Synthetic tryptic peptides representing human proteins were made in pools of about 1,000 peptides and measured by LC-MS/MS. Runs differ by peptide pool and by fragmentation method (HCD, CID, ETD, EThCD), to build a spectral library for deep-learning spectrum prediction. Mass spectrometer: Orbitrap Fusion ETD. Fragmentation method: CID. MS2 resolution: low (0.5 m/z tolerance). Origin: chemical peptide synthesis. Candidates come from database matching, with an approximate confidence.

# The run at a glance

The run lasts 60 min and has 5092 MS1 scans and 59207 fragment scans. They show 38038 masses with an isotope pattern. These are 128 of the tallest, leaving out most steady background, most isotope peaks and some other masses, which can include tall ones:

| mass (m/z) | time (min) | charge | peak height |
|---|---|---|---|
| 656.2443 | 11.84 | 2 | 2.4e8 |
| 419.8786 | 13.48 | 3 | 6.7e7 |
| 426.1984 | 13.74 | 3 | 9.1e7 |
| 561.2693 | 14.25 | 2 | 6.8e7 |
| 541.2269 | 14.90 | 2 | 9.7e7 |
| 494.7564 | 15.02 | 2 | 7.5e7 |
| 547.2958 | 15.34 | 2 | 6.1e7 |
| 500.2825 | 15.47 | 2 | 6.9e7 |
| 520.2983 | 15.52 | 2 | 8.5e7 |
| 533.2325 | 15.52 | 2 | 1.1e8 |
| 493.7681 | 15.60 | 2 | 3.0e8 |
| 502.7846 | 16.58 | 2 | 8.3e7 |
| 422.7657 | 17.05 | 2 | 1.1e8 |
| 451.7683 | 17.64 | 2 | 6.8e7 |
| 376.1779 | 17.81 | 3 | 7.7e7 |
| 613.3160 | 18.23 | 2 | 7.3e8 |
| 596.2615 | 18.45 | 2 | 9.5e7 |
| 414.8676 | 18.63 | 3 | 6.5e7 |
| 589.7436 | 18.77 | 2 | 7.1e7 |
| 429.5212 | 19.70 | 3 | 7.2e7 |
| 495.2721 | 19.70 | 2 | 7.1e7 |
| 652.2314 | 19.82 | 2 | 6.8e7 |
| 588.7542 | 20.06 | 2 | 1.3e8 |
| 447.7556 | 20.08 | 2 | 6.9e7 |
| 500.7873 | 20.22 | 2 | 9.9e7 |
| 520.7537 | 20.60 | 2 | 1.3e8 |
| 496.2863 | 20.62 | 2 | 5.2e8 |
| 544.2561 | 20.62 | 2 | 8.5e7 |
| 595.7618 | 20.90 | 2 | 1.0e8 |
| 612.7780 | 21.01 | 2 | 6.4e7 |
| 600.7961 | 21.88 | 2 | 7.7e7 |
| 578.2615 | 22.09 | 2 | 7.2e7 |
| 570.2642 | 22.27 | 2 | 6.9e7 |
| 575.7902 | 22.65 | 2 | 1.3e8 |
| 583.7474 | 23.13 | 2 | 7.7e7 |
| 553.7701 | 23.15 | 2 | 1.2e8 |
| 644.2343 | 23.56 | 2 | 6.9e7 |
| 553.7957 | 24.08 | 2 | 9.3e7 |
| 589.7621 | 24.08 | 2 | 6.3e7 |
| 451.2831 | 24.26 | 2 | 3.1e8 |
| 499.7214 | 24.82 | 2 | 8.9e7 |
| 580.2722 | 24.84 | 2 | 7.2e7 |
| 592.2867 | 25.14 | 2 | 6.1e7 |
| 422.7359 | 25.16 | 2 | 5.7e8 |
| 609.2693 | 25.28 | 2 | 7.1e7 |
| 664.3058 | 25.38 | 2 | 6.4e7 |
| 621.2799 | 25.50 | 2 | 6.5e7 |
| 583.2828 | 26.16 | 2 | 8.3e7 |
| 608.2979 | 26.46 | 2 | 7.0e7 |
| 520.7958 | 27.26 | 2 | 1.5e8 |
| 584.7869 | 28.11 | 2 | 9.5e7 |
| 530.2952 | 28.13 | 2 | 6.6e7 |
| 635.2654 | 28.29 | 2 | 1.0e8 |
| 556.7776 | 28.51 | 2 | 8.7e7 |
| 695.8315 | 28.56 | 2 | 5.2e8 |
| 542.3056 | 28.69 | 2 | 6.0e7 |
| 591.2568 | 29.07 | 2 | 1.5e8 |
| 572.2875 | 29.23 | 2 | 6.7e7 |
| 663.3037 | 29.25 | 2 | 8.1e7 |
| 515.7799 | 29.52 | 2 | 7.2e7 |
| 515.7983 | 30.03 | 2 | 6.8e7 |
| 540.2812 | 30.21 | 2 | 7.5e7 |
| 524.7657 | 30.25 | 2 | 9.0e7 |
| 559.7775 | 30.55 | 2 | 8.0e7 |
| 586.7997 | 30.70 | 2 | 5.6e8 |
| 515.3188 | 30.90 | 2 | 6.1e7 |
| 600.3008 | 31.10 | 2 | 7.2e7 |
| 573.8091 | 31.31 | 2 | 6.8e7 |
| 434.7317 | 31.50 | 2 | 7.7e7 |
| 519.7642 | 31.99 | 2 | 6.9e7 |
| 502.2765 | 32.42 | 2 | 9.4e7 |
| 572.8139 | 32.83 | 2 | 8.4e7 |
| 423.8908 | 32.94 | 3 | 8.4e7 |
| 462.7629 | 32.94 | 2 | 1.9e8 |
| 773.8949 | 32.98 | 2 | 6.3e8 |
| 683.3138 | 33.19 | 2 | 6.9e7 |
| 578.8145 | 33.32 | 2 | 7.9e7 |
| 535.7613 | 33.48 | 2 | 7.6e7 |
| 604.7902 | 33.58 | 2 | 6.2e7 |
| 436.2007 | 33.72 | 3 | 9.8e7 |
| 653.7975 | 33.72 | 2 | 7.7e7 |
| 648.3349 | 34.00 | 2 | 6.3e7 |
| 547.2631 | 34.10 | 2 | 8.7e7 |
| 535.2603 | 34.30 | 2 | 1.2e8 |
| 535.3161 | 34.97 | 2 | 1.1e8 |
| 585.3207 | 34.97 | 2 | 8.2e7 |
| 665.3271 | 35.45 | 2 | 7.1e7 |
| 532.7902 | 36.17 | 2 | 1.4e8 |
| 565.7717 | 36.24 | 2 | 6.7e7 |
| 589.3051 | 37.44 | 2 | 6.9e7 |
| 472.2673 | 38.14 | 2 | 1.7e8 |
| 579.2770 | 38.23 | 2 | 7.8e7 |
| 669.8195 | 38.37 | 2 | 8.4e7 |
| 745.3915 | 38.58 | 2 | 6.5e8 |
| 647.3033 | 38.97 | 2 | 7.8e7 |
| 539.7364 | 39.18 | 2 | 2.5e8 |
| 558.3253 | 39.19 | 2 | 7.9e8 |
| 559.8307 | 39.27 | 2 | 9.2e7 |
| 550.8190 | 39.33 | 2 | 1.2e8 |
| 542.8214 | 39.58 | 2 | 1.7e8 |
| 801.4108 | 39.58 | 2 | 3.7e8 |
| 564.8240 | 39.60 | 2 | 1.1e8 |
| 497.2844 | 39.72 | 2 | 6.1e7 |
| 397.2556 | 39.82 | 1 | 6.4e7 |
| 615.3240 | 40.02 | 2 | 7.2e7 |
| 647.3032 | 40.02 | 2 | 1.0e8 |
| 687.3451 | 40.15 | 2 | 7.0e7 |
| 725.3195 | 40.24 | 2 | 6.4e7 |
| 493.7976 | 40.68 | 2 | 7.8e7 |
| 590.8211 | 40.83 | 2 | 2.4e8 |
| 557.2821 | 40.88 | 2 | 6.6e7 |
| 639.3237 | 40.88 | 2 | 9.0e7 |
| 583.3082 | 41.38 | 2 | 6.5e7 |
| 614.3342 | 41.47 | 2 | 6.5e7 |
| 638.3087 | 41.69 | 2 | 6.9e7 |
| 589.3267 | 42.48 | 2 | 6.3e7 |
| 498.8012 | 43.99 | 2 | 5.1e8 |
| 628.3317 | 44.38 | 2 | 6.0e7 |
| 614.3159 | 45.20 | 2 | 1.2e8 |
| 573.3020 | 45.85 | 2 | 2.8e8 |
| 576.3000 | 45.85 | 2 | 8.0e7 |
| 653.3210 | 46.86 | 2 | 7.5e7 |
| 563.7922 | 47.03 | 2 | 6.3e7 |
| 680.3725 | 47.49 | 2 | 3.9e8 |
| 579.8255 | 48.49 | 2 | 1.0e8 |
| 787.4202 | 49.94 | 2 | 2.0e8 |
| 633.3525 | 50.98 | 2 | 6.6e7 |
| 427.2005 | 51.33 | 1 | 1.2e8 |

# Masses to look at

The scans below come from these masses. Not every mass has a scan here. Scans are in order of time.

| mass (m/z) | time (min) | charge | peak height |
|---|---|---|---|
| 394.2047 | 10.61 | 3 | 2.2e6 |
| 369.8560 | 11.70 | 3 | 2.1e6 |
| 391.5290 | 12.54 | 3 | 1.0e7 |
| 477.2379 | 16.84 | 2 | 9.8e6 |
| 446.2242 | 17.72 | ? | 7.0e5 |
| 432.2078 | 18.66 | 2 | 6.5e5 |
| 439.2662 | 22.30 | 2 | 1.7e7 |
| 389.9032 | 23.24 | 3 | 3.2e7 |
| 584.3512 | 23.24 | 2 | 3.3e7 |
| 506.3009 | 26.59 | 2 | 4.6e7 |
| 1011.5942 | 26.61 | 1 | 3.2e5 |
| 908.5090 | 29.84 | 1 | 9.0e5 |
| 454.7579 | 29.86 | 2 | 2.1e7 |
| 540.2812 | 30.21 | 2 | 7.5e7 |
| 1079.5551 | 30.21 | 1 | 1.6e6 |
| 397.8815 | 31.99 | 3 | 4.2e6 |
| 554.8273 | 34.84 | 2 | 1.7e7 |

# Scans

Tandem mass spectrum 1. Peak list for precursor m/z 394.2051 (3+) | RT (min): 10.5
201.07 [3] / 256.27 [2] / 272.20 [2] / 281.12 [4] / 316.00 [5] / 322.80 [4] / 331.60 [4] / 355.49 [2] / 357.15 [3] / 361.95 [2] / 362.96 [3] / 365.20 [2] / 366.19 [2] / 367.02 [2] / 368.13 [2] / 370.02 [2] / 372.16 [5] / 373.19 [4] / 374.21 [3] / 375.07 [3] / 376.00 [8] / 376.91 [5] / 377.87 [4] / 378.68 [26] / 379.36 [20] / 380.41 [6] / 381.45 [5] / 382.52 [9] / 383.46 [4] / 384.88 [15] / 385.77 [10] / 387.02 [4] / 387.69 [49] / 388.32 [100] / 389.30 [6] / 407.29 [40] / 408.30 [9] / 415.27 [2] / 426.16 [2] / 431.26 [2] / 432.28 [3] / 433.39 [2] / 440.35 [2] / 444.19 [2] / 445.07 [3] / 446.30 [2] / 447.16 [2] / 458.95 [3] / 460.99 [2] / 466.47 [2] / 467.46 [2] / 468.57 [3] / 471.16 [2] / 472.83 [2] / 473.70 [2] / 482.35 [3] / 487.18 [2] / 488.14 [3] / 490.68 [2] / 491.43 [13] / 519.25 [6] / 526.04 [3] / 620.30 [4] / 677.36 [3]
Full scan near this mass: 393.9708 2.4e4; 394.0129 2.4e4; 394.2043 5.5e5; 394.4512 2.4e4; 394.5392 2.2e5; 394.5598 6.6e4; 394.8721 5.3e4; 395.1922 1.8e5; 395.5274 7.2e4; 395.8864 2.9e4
Fragment annotation: 432.28 -> y(3) +C[Carbamidomethyl]PR; 519.25 -> y(4) +S; 620.30 -> y(5) +T; 677.36 -> y(6) +G; 387.69 -> y(7)++ +P; 407.29 -> b(3) +RLH; 378.68 -> y(7)-H2O++; 379.36 -> a(3) or y(7)-NH3++; 408.30 -> b(3) isotope
Leading candidate: RLHPGTSC[Carbamidomethyl]PR (99%)

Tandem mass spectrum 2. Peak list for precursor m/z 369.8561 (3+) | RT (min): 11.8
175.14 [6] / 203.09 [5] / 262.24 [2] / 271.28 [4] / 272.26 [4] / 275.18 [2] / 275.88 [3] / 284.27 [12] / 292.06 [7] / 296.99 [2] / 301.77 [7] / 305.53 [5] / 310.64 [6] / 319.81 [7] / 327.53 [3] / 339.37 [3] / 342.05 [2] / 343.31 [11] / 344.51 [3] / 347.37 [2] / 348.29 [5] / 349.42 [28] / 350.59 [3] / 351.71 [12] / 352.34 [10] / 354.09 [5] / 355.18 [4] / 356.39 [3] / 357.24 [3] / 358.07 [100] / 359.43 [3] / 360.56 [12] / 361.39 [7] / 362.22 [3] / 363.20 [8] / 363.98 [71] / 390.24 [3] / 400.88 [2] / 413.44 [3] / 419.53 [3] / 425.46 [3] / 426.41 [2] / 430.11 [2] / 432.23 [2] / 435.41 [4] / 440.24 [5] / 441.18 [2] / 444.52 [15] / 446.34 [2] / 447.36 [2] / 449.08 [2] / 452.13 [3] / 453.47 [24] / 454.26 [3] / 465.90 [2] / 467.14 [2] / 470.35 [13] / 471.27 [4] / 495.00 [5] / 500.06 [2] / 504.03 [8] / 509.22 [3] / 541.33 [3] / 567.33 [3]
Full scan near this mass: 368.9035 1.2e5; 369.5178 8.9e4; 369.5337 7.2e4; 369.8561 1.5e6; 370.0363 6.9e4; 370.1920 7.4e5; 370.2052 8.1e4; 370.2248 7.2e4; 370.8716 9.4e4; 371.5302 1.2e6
Fragment annotation: 272.26 -> y(2) +PR; 470.35 -> y(4) +PT; 567.33 -> y(5) +P; 284.27 -> y(5)++; 453.47 -> y(8)++ +NHS; 203.09 -> b(2) +TT; 541.33 -> b(5) +NHS; 444.52 -> y(8)-H2O++; 363.98 -> p-H2O+++; 471.27 -> y(4) isotope
Leading candidate: TTNHSPPTPR (99%)

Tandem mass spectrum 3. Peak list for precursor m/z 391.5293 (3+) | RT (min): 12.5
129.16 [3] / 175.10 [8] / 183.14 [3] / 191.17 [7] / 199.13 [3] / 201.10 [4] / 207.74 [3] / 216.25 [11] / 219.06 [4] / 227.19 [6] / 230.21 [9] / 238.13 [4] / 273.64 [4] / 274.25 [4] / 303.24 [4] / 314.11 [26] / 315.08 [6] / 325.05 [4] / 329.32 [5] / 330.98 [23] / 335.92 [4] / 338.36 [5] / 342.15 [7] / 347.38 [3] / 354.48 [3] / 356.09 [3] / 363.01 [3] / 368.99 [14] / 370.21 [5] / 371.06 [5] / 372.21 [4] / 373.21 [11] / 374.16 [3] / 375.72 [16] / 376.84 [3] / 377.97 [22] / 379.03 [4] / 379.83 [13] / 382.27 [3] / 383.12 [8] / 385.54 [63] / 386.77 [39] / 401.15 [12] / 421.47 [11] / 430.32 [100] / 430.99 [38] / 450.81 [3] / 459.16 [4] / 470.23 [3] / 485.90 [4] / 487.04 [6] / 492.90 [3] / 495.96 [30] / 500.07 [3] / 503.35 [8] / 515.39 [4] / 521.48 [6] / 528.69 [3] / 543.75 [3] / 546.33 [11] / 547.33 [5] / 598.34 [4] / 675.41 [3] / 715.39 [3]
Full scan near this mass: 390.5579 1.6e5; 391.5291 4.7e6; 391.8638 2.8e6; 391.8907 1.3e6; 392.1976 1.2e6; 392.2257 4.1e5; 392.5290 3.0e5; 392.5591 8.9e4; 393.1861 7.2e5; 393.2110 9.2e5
Fragment annotation: 175.10 -> y(1) +R; 303.24 -> y(2) +K; 216.25 -> y(3)++ +K; 546.33 -> y(4) +D; 675.41 -> y(5) +E; 430.32 -> y(7)++ +SP; 495.96 -> y(8)++ +M; 330.98 -> y(8)+++; 183.14 -> b(2) +[Gln->pyro-Glu]-QA; 314.11 -> b(3) +M; 401.15 -> b(4) +S; 383.12 -> b(4)-H2O; 373.21 -> a(4); 385.54 -> p-H2O+++; 547.33 -> y(4) isotope
Leading candidate: [Gln->pyro-Glu]-QAMSPEDKKR (99%)

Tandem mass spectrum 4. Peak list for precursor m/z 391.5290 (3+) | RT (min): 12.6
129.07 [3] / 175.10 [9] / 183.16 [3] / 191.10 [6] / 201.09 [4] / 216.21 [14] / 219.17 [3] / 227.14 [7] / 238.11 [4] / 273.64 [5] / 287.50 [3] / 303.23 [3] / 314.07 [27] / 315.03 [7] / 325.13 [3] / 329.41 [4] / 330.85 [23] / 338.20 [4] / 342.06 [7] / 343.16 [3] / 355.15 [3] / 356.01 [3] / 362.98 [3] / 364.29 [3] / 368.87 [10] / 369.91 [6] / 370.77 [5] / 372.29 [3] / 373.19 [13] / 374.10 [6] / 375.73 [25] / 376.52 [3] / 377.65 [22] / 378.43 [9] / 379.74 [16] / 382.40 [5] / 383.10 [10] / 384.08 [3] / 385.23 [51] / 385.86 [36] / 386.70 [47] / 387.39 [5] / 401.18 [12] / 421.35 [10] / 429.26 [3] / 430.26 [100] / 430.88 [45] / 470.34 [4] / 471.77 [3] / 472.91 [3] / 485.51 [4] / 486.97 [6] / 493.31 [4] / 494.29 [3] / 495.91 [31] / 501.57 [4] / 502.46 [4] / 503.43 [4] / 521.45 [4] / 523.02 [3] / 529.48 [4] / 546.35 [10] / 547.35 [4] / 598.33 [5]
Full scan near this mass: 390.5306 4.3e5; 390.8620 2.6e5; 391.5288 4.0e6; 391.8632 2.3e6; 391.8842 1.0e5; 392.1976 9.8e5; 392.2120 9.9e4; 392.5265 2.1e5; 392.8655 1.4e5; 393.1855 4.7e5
Same precursor as scan 3 and at about the same time. The peaks in common include that scan's b(4), y(1), y(2), y(3)++, y(4), y(7)++, y(8)++ and y(8)+++.
Fragment annotation: 175.10 -> y(1) +R; 303.23 -> y(2) +K; 216.21 -> y(3)++ +K; 546.35 -> y(4) +D; 338.20 -> y(5)++ +E; 386.70 -> y(6)++ +P; 430.26 -> y(7)++ +S; 495.91 -> y(8)++ +M; 330.85 -> y(8)+++; 183.16 -> b(2) +[Gln->pyro-Glu]-QA; 314.07 -> b(3) +M; 401.18 -> b(4) +S; 377.65 -> y(6)-H2O++; 421.35 -> y(7)-H2O++; 383.10 -> b(4)-H2O; 385.86 -> p-H2O+++; 547.35 -> y(4) isotope
Leading candidate: [Gln->pyro-Glu]-QAMSPEDKKR (99%)

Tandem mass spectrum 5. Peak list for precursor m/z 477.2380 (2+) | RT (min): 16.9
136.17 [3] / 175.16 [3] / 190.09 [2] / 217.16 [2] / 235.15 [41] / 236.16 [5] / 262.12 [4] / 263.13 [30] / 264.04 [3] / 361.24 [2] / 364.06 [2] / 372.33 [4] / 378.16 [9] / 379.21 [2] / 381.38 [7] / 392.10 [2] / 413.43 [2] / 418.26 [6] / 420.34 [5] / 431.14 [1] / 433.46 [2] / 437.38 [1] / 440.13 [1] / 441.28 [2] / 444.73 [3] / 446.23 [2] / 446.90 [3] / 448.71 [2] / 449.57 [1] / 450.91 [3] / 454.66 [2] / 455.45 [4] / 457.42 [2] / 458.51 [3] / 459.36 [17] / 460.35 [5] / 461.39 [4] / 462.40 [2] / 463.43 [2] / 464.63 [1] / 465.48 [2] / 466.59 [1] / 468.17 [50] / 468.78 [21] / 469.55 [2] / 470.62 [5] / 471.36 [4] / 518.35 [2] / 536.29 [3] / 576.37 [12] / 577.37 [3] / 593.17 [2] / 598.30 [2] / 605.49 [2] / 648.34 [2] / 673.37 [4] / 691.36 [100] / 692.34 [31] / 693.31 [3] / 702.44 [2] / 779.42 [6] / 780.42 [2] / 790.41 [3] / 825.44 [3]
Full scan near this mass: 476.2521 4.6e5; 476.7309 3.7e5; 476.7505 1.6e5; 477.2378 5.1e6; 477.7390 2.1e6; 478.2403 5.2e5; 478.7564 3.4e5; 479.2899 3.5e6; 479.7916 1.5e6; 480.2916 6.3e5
Fragment annotation: 175.16 -> y(1) +R; 262.12 -> y(2) +S; 418.26 -> y(4) +GV; 576.37 -> y(6) +TG; 691.36 -> y(7) +D; 790.41 -> y(8) +V; 263.13 -> b(2) +YV; 378.16 -> b(3) +D; 536.29 -> b(5) +TG; 779.42 -> b(8) +GVS; 673.37 -> y(7)-H2O; 235.15 -> a(2); 468.17 -> p-H2O++; 379.21 -> b(3) isotope; 577.37 -> y(6) isotope; 780.42 -> b(8) isotope
Leading candidate: YVDTGGVSR (99%)

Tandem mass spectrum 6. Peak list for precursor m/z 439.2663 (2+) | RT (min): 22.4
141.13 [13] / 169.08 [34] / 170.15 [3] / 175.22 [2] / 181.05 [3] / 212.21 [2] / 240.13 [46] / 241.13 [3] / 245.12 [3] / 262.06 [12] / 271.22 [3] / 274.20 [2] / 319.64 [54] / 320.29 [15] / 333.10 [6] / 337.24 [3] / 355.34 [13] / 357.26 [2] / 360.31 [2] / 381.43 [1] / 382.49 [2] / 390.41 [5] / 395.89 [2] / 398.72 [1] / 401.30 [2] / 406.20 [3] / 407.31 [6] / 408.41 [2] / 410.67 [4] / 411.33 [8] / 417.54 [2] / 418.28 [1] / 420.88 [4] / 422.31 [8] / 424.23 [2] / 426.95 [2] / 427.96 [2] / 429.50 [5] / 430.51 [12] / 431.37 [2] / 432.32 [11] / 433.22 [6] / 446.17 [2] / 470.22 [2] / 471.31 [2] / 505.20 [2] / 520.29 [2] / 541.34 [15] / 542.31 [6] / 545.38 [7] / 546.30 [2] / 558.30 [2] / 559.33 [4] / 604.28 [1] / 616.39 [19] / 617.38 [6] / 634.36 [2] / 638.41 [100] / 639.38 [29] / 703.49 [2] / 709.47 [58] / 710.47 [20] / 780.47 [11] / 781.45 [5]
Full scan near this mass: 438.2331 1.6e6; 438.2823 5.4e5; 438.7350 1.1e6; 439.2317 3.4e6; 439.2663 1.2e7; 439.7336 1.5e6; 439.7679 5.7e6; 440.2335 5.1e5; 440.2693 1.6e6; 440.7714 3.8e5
Fragment annotation: 274.20 -> y(2) +VR; 541.34 -> y(5) +PAV; 271.22 -> y(5)++; 638.41 -> y(6) +P; 319.64 -> y(6)++; 709.47 -> y(7) +A; 355.34 -> y(7)++; 780.47 -> y(8) +A; 169.08 -> b(2) +PA; 240.13 -> b(3) +A; 337.24 -> b(4) +P; 703.49 -> b(8); 141.13 -> a(2); 212.21 -> a(3); 406.20 -> a(5); 430.51 -> p-H2O++; 542.31 -> y(5) isotope; 639.38 -> y(6) isotope; 710.47 -> y(7) isotope; 781.45 -> y(8) isotope
Leading candidate: PAAPPAVVR (99%)

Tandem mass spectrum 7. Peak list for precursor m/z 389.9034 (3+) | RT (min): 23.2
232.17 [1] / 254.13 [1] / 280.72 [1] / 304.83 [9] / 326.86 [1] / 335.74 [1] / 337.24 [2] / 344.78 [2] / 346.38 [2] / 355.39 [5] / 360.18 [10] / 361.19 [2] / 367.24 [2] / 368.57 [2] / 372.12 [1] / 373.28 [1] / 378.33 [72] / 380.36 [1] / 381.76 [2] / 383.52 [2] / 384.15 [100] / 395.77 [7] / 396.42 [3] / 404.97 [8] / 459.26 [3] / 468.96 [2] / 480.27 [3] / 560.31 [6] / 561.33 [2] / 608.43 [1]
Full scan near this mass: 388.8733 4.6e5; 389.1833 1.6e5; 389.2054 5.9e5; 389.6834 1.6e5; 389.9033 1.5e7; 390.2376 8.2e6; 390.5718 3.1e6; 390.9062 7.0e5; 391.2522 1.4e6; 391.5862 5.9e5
Fragment annotation: 360.18 -> y(3) +QGR; 459.26 -> y(4) +V; 560.31 -> y(5) +T; 344.78 -> y(6)++ +Q; 480.27 -> b(4); 304.83 -> b(5)++ +Q; 355.39 -> b(6)++ +T; 404.97 -> b(7)++ +V; 468.96 -> b(8)++ +Q; 395.77 -> b(7)-H2O++; 384.15 -> p-H2O+++; 361.19 -> y(3) isotope; 561.33 -> y(5) isotope
Leading candidate: RPLIQTVQGR (99%)

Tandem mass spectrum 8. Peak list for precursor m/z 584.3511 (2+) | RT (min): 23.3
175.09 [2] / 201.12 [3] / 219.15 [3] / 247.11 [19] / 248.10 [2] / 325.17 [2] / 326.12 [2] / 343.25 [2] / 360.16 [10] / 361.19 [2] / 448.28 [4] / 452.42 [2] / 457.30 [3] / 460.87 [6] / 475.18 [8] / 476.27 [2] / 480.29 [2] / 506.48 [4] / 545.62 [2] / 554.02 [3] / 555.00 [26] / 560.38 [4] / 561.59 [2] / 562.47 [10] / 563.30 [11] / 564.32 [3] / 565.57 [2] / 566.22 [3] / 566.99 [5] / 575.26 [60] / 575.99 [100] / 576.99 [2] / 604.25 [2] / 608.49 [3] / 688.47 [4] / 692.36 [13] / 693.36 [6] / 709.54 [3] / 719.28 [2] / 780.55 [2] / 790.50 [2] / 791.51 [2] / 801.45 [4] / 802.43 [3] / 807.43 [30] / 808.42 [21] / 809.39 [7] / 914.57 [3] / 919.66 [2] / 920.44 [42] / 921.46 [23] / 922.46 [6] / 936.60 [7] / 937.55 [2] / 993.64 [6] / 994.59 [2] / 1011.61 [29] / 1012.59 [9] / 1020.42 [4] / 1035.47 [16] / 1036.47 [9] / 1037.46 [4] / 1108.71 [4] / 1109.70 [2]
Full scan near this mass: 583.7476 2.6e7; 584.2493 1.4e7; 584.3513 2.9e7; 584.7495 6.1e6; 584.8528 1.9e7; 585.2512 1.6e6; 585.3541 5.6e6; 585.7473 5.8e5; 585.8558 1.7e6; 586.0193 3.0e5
The same neutral mass as scan 7, at another charge and at about the same time. Recurring here: scan 7's b(4), y(3) and y(5).
Fragment annotation: 175.09 -> y(1) +R; 360.16 -> y(3) +QG; 560.38 -> y(5) +TV; 688.47 -> y(6) +Q; 801.45 -> y(7) +I; 914.57 -> y(8) +L; 1011.61 -> y(9) +P; 506.48 -> y(9)++; 480.29 -> b(4); 608.49 -> b(5) +Q; 709.54 -> b(6) +T; 936.60 -> b(8) +VQ; 692.36 -> b(6)-NH3; 790.50 -> b(7)-H2O; 791.51 -> b(7)-NH3; 780.55 -> a(7); 575.26 -> p-H2O++; 361.19 -> y(3) isotope; 693.36 -> b(6)-NH3 isotope; 802.43 -> y(7) isotope; 937.55 -> b(8) isotope; 1012.59 -> y(9) isotope
Leading candidate: RPLIQTVQGR (99%)

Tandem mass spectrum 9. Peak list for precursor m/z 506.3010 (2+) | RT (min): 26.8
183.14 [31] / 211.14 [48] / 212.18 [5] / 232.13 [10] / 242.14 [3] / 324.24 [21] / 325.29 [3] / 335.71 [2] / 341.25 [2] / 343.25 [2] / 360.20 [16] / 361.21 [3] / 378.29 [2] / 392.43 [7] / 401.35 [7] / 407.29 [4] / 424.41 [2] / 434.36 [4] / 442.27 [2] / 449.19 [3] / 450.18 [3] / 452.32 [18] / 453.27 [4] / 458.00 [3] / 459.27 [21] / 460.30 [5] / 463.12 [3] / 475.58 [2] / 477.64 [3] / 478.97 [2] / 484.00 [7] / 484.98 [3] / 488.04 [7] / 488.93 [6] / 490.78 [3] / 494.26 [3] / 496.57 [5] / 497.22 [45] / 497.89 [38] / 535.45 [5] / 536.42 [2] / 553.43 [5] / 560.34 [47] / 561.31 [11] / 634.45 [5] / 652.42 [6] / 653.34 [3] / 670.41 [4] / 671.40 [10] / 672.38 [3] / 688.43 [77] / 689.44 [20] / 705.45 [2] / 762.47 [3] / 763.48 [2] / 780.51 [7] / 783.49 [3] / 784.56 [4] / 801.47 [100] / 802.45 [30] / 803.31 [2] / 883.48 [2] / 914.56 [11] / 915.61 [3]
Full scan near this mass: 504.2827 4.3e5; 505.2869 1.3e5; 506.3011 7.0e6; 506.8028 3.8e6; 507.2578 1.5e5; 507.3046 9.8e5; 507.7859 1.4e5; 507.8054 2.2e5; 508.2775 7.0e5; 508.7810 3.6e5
Against scan 8, the neutral mass is about 156.10 Da lighter. The peaks in common include that scan's y(3), y(5), y(6), y(7) and y(8). Moved by the same mass: scan 8's b(4) to 324.24 (b(3) here), b(5) to 452.32 (b(4) here), b(6) to 553.43 (b(5) here), b(8) to 780.51 (b(7) here).
Fragment annotation: 232.13 -> y(2) +GR; 360.20 -> y(3) +Q; 459.27 -> y(4) +V; 560.34 -> y(5) +T; 688.43 -> y(6) +Q; 801.47 -> y(7) +I; 914.56 -> y(8) +L; 211.14 -> b(2) +PL; 324.24 -> b(3) +I; 452.32 -> b(4) +Q; 553.43 -> b(5) +T; 652.42 -> b(6) +V; 780.51 -> b(7) +Q; 343.25 -> y(3)-NH3; 442.27 -> y(4)-NH3; 670.41 -> y(6)-H2O; 671.40 -> y(6)-NH3; 783.49 -> y(7)-H2O; 434.36 -> b(4)-H2O; 634.45 -> b(6)-H2O; 762.47 -> b(7)-H2O; 183.14 -> a(2); 497.22 -> p-H2O++; 361.21 -> y(3) isotope; 453.27 -> b(4) isotope; 460.30 -> y(4) isotope; 561.31 -> y(5) isotope; 653.34 -> b(6) isotope; 672.38 -> y(6)-NH3 isotope; 689.44 -> y(6) isotope; 802.45 -> y(7) isotope; 915.61 -> y(8) isotope
Leading candidate: PLIQTVQGR (99%)

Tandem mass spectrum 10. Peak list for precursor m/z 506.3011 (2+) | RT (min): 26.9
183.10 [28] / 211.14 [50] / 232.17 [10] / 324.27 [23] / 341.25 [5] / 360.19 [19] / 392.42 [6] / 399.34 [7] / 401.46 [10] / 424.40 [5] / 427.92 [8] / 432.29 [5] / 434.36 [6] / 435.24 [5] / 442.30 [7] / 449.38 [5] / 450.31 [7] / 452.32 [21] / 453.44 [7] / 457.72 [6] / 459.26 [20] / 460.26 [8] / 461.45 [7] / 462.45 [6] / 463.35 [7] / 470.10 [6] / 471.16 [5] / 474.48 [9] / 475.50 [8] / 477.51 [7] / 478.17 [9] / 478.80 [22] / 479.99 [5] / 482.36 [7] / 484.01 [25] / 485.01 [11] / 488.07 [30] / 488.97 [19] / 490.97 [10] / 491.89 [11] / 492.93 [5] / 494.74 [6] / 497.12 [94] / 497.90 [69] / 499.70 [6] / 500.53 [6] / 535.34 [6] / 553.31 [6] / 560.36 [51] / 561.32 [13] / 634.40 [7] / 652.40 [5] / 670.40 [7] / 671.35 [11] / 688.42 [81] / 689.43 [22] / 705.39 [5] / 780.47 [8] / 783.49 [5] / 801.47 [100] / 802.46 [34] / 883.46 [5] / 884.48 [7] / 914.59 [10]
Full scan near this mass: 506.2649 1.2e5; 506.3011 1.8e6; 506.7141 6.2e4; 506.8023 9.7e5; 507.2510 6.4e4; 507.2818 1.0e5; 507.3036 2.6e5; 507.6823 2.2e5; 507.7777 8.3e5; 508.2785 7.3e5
The same precursor as scan 9 and at about the same time. The peaks in common include scan 9's b(7), y(2), y(3), y(4), y(5), y(6), y(7) and y(8).
Fragment annotation: 232.17 -> y(2) +GR; 360.19 -> y(3) +Q; 459.26 -> y(4) +V; 560.36 -> y(5) +T; 688.42 -> y(6) +Q; 801.47 -> y(7) +I; 401.46 -> y(7)++; 914.59 -> y(8) +L; 211.14 -> b(2) +PL; 324.27 -> b(3) +I; 452.32 -> b(4) +Q; 553.31 -> b(5) +T; 652.40 -> b(6) +V; 780.47 -> b(7) +Q; 442.30 -> y(4)-NH3; 670.40 -> y(6)-H2O; 671.35 -> y(6)-NH3; 783.49 -> y(7)-H2O; 434.36 -> b(4)-H2O; 535.34 -> b(5)-H2O; 634.40 -> b(6)-H2O; 183.10 -> a(2); 497.12 -> p-H2O++; 453.44 -> b(4) isotope; 460.26 -> y(4) isotope; 561.32 -> y(5) isotope; 689.43 -> y(6) isotope; 802.46 -> y(7) isotope
Leading candidate: PLIQTVQGR (99%)

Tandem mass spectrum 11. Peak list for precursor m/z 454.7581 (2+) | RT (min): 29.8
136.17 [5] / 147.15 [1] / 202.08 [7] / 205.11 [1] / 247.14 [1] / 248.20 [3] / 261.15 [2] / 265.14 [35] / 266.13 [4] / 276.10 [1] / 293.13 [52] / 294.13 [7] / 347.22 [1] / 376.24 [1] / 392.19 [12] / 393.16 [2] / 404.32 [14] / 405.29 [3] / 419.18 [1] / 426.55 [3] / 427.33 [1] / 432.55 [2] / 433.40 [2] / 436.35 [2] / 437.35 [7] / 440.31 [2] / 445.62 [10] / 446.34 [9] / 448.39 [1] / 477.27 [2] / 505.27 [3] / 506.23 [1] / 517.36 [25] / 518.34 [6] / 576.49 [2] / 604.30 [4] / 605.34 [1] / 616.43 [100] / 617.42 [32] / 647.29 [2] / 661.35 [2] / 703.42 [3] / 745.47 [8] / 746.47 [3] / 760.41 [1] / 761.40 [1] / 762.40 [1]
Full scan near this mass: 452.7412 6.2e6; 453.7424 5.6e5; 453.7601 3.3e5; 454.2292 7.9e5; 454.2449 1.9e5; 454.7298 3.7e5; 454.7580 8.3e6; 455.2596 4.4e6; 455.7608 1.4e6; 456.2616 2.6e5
Fragment annotation: 147.15 -> y(1) +K; 248.20 -> y(2) +T; 404.32 -> y(4) +GV; 517.36 -> y(5) +L; 616.43 -> y(6) +V; 745.47 -> y(7) +E; 293.13 -> b(2) +YE; 392.19 -> b(3) +V; 505.27 -> b(4) +L; 265.14 -> a(2); 445.62 -> p-H2O++; 393.16 -> b(3) isotope; 405.29 -> y(4) isotope; 506.23 -> b(4) isotope; 518.34 -> y(5) isotope; 617.42 -> y(6) isotope; 746.47 -> y(7) isotope
Leading candidate: YEVLGVTK (99%)

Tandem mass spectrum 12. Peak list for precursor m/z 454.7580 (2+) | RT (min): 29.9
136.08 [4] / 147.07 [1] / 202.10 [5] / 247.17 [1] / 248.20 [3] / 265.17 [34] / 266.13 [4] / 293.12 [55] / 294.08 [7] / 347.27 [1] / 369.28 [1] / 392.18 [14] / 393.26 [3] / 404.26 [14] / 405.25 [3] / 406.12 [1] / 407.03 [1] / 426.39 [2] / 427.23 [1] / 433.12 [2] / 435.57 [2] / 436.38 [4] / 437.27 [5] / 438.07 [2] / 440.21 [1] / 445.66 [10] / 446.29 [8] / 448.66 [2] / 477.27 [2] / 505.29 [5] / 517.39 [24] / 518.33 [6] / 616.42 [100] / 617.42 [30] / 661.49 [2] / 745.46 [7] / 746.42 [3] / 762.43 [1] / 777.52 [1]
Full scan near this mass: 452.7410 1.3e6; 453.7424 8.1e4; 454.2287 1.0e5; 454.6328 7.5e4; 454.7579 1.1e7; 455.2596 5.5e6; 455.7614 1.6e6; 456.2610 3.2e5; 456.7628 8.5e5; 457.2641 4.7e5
Same precursor as scan 11 and at about the same time. The peaks in common include scan 11's b(2), b(3), b(4), y(2), y(4), y(5), y(6) and y(7).
Fragment annotation: 248.20 -> y(2) +TK; 347.27 -> y(3) +V; 404.26 -> y(4) +G; 517.39 -> y(5) +L; 616.42 -> y(6) +V; 745.46 -> y(7) +E; 293.12 -> b(2) +YE; 392.18 -> b(3) +V; 505.29 -> b(4) +L; 762.43 -> b(7) +GVT; 265.17 -> a(2); 445.66 -> p-H2O++; 393.26 -> b(3) isotope; 405.25 -> y(4) isotope; 518.33 -> y(5) isotope; 617.42 -> y(6) isotope; 746.42 -> y(7) isotope
Leading candidate: YEVLGVTK (99%)

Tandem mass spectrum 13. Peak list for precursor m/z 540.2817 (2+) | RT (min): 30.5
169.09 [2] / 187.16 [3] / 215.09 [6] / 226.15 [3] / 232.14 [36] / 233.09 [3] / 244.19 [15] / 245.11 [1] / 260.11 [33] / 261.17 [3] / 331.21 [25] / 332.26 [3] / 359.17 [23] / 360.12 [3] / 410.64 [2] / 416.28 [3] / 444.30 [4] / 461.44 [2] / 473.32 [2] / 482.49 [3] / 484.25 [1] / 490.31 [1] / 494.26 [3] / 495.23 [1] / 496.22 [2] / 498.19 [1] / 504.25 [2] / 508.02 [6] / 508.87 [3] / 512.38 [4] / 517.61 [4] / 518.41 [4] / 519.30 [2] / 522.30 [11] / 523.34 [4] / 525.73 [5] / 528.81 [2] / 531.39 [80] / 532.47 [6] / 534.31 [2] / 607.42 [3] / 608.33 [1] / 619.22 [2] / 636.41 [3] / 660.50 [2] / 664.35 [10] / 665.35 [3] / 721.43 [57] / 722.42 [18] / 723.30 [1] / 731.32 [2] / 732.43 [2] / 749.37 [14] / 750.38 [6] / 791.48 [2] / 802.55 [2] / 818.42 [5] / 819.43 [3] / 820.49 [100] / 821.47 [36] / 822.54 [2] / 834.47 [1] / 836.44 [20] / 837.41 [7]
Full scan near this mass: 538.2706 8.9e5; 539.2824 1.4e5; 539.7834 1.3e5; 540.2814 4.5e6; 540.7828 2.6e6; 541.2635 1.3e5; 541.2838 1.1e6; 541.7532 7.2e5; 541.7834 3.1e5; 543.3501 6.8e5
Fragment annotation: 244.19 -> y(2) +PK; 444.30 -> y(4) +LS; 607.42 -> y(5) +Y; 664.35 -> y(6) +G; 721.43 -> y(7) +G; 820.49 -> y(8) +V; 260.11 -> b(2) +C[Carbamidomethyl]V; 359.17 -> b(3) +V; 416.28 -> b(4) +G; 636.41 -> b(6) +GY; 749.37 -> b(7) +L; 836.44 -> b(8) +S; 226.15 -> y(2)-H2O; 818.42 -> b(8)-H2O; 232.14 -> a(2); 331.21 -> y(3) or a(3); 531.39 -> p-H2O++; 360.12 -> b(3) isotope; 665.35 -> y(6) isotope; 722.42 -> y(7) isotope; 750.38 -> b(7) isotope; 819.43 -> b(8)-H2O isotope; 821.47 -> y(8) isotope; 837.41 -> b(8) isotope
Leading candidate: C[Carbamidomethyl]VVGGYLSPK (99%)

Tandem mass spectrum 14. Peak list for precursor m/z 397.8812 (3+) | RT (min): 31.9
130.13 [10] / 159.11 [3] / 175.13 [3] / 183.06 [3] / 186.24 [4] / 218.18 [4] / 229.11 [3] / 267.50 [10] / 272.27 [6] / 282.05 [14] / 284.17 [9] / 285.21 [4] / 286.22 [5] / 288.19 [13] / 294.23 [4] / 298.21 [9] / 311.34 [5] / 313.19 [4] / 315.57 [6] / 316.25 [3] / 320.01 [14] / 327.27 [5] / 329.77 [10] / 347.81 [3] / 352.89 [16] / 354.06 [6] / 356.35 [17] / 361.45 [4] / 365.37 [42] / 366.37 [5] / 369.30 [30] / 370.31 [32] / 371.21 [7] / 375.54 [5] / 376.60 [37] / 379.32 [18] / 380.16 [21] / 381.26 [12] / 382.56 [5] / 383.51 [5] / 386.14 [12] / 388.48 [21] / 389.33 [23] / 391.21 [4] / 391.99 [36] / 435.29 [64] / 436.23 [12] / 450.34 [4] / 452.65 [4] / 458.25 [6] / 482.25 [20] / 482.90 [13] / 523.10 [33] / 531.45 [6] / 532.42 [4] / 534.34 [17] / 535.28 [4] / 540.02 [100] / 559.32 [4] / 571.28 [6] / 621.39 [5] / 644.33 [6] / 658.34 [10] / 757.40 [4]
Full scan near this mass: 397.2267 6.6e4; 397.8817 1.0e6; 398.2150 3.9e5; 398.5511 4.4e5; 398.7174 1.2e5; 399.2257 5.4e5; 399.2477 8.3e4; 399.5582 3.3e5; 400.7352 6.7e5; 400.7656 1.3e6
Fragment annotation: 175.13 -> y(1) +R; 288.19 -> y(2) +I; 435.29 -> y(3) +M[Oxidation]; 534.34 -> y(4) +V; 267.50 -> y(4)++; 621.39 -> y(5) +S; 311.34 -> y(5)++; 482.25 -> y(7)++ +RW; 540.02 -> y(8)++ +D; 229.11 -> b(2) +LD; 571.28 -> b(4) +RW; 286.22 -> b(4)++; 658.34 -> b(5) +S; 329.77 -> b(5)++; 757.40 -> b(6) +V; 379.32 -> b(6)++; 370.31 -> b(6)-H2O++; 391.99 -> p-H2O+++; 159.11 -> W immonium; 436.23 -> y(3) isotope; 535.28 -> y(4) isotope
Leading candidate: LDRWSVM[Oxidation]IR (99%)

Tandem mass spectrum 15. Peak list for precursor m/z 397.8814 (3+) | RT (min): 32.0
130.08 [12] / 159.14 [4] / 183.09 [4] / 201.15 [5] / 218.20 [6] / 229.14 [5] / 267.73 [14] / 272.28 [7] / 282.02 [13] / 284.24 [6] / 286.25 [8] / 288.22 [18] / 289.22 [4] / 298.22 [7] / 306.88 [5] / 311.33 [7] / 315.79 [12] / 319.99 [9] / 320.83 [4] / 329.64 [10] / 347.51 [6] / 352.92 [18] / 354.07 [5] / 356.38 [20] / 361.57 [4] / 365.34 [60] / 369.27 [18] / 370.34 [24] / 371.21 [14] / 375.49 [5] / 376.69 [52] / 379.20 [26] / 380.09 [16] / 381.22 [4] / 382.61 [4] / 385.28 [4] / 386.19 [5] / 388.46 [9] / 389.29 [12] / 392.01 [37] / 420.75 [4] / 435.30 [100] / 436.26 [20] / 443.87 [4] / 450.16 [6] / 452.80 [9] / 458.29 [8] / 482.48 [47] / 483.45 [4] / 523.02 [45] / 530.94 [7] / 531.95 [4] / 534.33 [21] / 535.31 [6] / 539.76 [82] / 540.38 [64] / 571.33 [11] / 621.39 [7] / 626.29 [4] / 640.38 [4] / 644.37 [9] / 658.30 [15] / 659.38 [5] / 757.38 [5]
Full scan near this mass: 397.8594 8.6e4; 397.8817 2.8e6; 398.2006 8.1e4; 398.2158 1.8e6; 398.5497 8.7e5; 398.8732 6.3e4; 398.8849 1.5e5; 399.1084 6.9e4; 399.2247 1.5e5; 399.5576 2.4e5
Same precursor as scan 14 and at about the same time. Shared peaks include that scan's y(2), y(3), y(4), y(4)++, y(5), y(5)++, y(7)++ and y(8)++.
Fragment annotation: 288.22 -> y(2) +IR; 435.30 -> y(3) +M[Oxidation]; 534.33 -> y(4) +V; 267.73 -> y(4)++; 621.39 -> y(5) +S; 311.33 -> y(5)++; 482.48 -> y(7)++ +RW; 539.76 -> y(8)++ +D; 229.14 -> b(2) +LD; 385.28 -> b(3) +R; 571.33 -> b(4) +W; 286.25 -> b(4)++; 658.30 -> b(5) +S; 329.64 -> b(5)++; 757.38 -> b(6) +V; 379.20 -> b(6)++; 452.80 -> b(7)++ +M[Oxidation]; 640.38 -> b(5)-H2O; 370.34 -> b(6)-H2O++; 201.15 -> a(2); 392.01 -> p-H2O+++; 159.14 -> W immonium; 436.26 -> y(3) isotope; 535.31 -> y(4) isotope; 659.38 -> b(5) isotope
Leading candidate: LDRWSVM[Oxidation]IR (99%)

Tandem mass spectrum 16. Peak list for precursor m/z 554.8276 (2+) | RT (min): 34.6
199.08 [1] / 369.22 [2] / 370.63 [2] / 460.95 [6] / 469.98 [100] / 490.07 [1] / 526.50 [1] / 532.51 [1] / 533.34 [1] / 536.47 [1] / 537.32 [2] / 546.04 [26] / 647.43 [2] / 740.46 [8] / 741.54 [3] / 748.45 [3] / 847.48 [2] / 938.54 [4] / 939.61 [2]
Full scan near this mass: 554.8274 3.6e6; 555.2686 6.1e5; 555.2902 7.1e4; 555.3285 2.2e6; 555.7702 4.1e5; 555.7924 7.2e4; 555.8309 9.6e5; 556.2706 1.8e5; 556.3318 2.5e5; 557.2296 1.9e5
Fragment annotation: 740.46 -> y(6); 370.63 -> y(6)++; 938.54 -> y(8) +PT; 469.98 -> y(8)++; 369.22 -> b(4); 460.95 -> y(8)-H2O++; 546.04 -> p-H2O++; 741.54 -> y(6) isotope; 939.61 -> y(8) isotope
Leading candidate: GLPTPQVLQR (90%)

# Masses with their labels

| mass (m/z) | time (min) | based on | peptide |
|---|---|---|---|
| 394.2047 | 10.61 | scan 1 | RLHPGTSC[Carbamidomethyl]PR |
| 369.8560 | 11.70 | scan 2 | TTNHSPPTPR |
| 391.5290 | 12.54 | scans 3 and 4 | [Gln->pyro-Glu]-QAMSPEDKKR |
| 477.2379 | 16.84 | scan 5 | YVDTGGVSR |
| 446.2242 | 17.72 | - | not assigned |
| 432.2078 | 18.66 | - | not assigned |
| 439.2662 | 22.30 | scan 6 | PAAPPAVVR |
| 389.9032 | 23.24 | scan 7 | RPLIQTVQGR |
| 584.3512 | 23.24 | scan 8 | RPLIQTVQGR |
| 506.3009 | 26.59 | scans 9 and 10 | PLIQTVQGR |
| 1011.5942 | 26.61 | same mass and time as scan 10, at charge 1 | PLIQTVQGR |
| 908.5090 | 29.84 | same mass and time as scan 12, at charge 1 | YEVLGVTK |
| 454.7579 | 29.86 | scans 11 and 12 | YEVLGVTK |
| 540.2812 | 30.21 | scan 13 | C[Carbamidomethyl]VVGGYLSPK |
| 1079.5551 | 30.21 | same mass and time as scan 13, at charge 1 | C[Carbamidomethyl]VVGGYLSPK |
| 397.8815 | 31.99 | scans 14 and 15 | LDRWSVM[Oxidation]IR |
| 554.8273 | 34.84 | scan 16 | GLPTPQVLQR |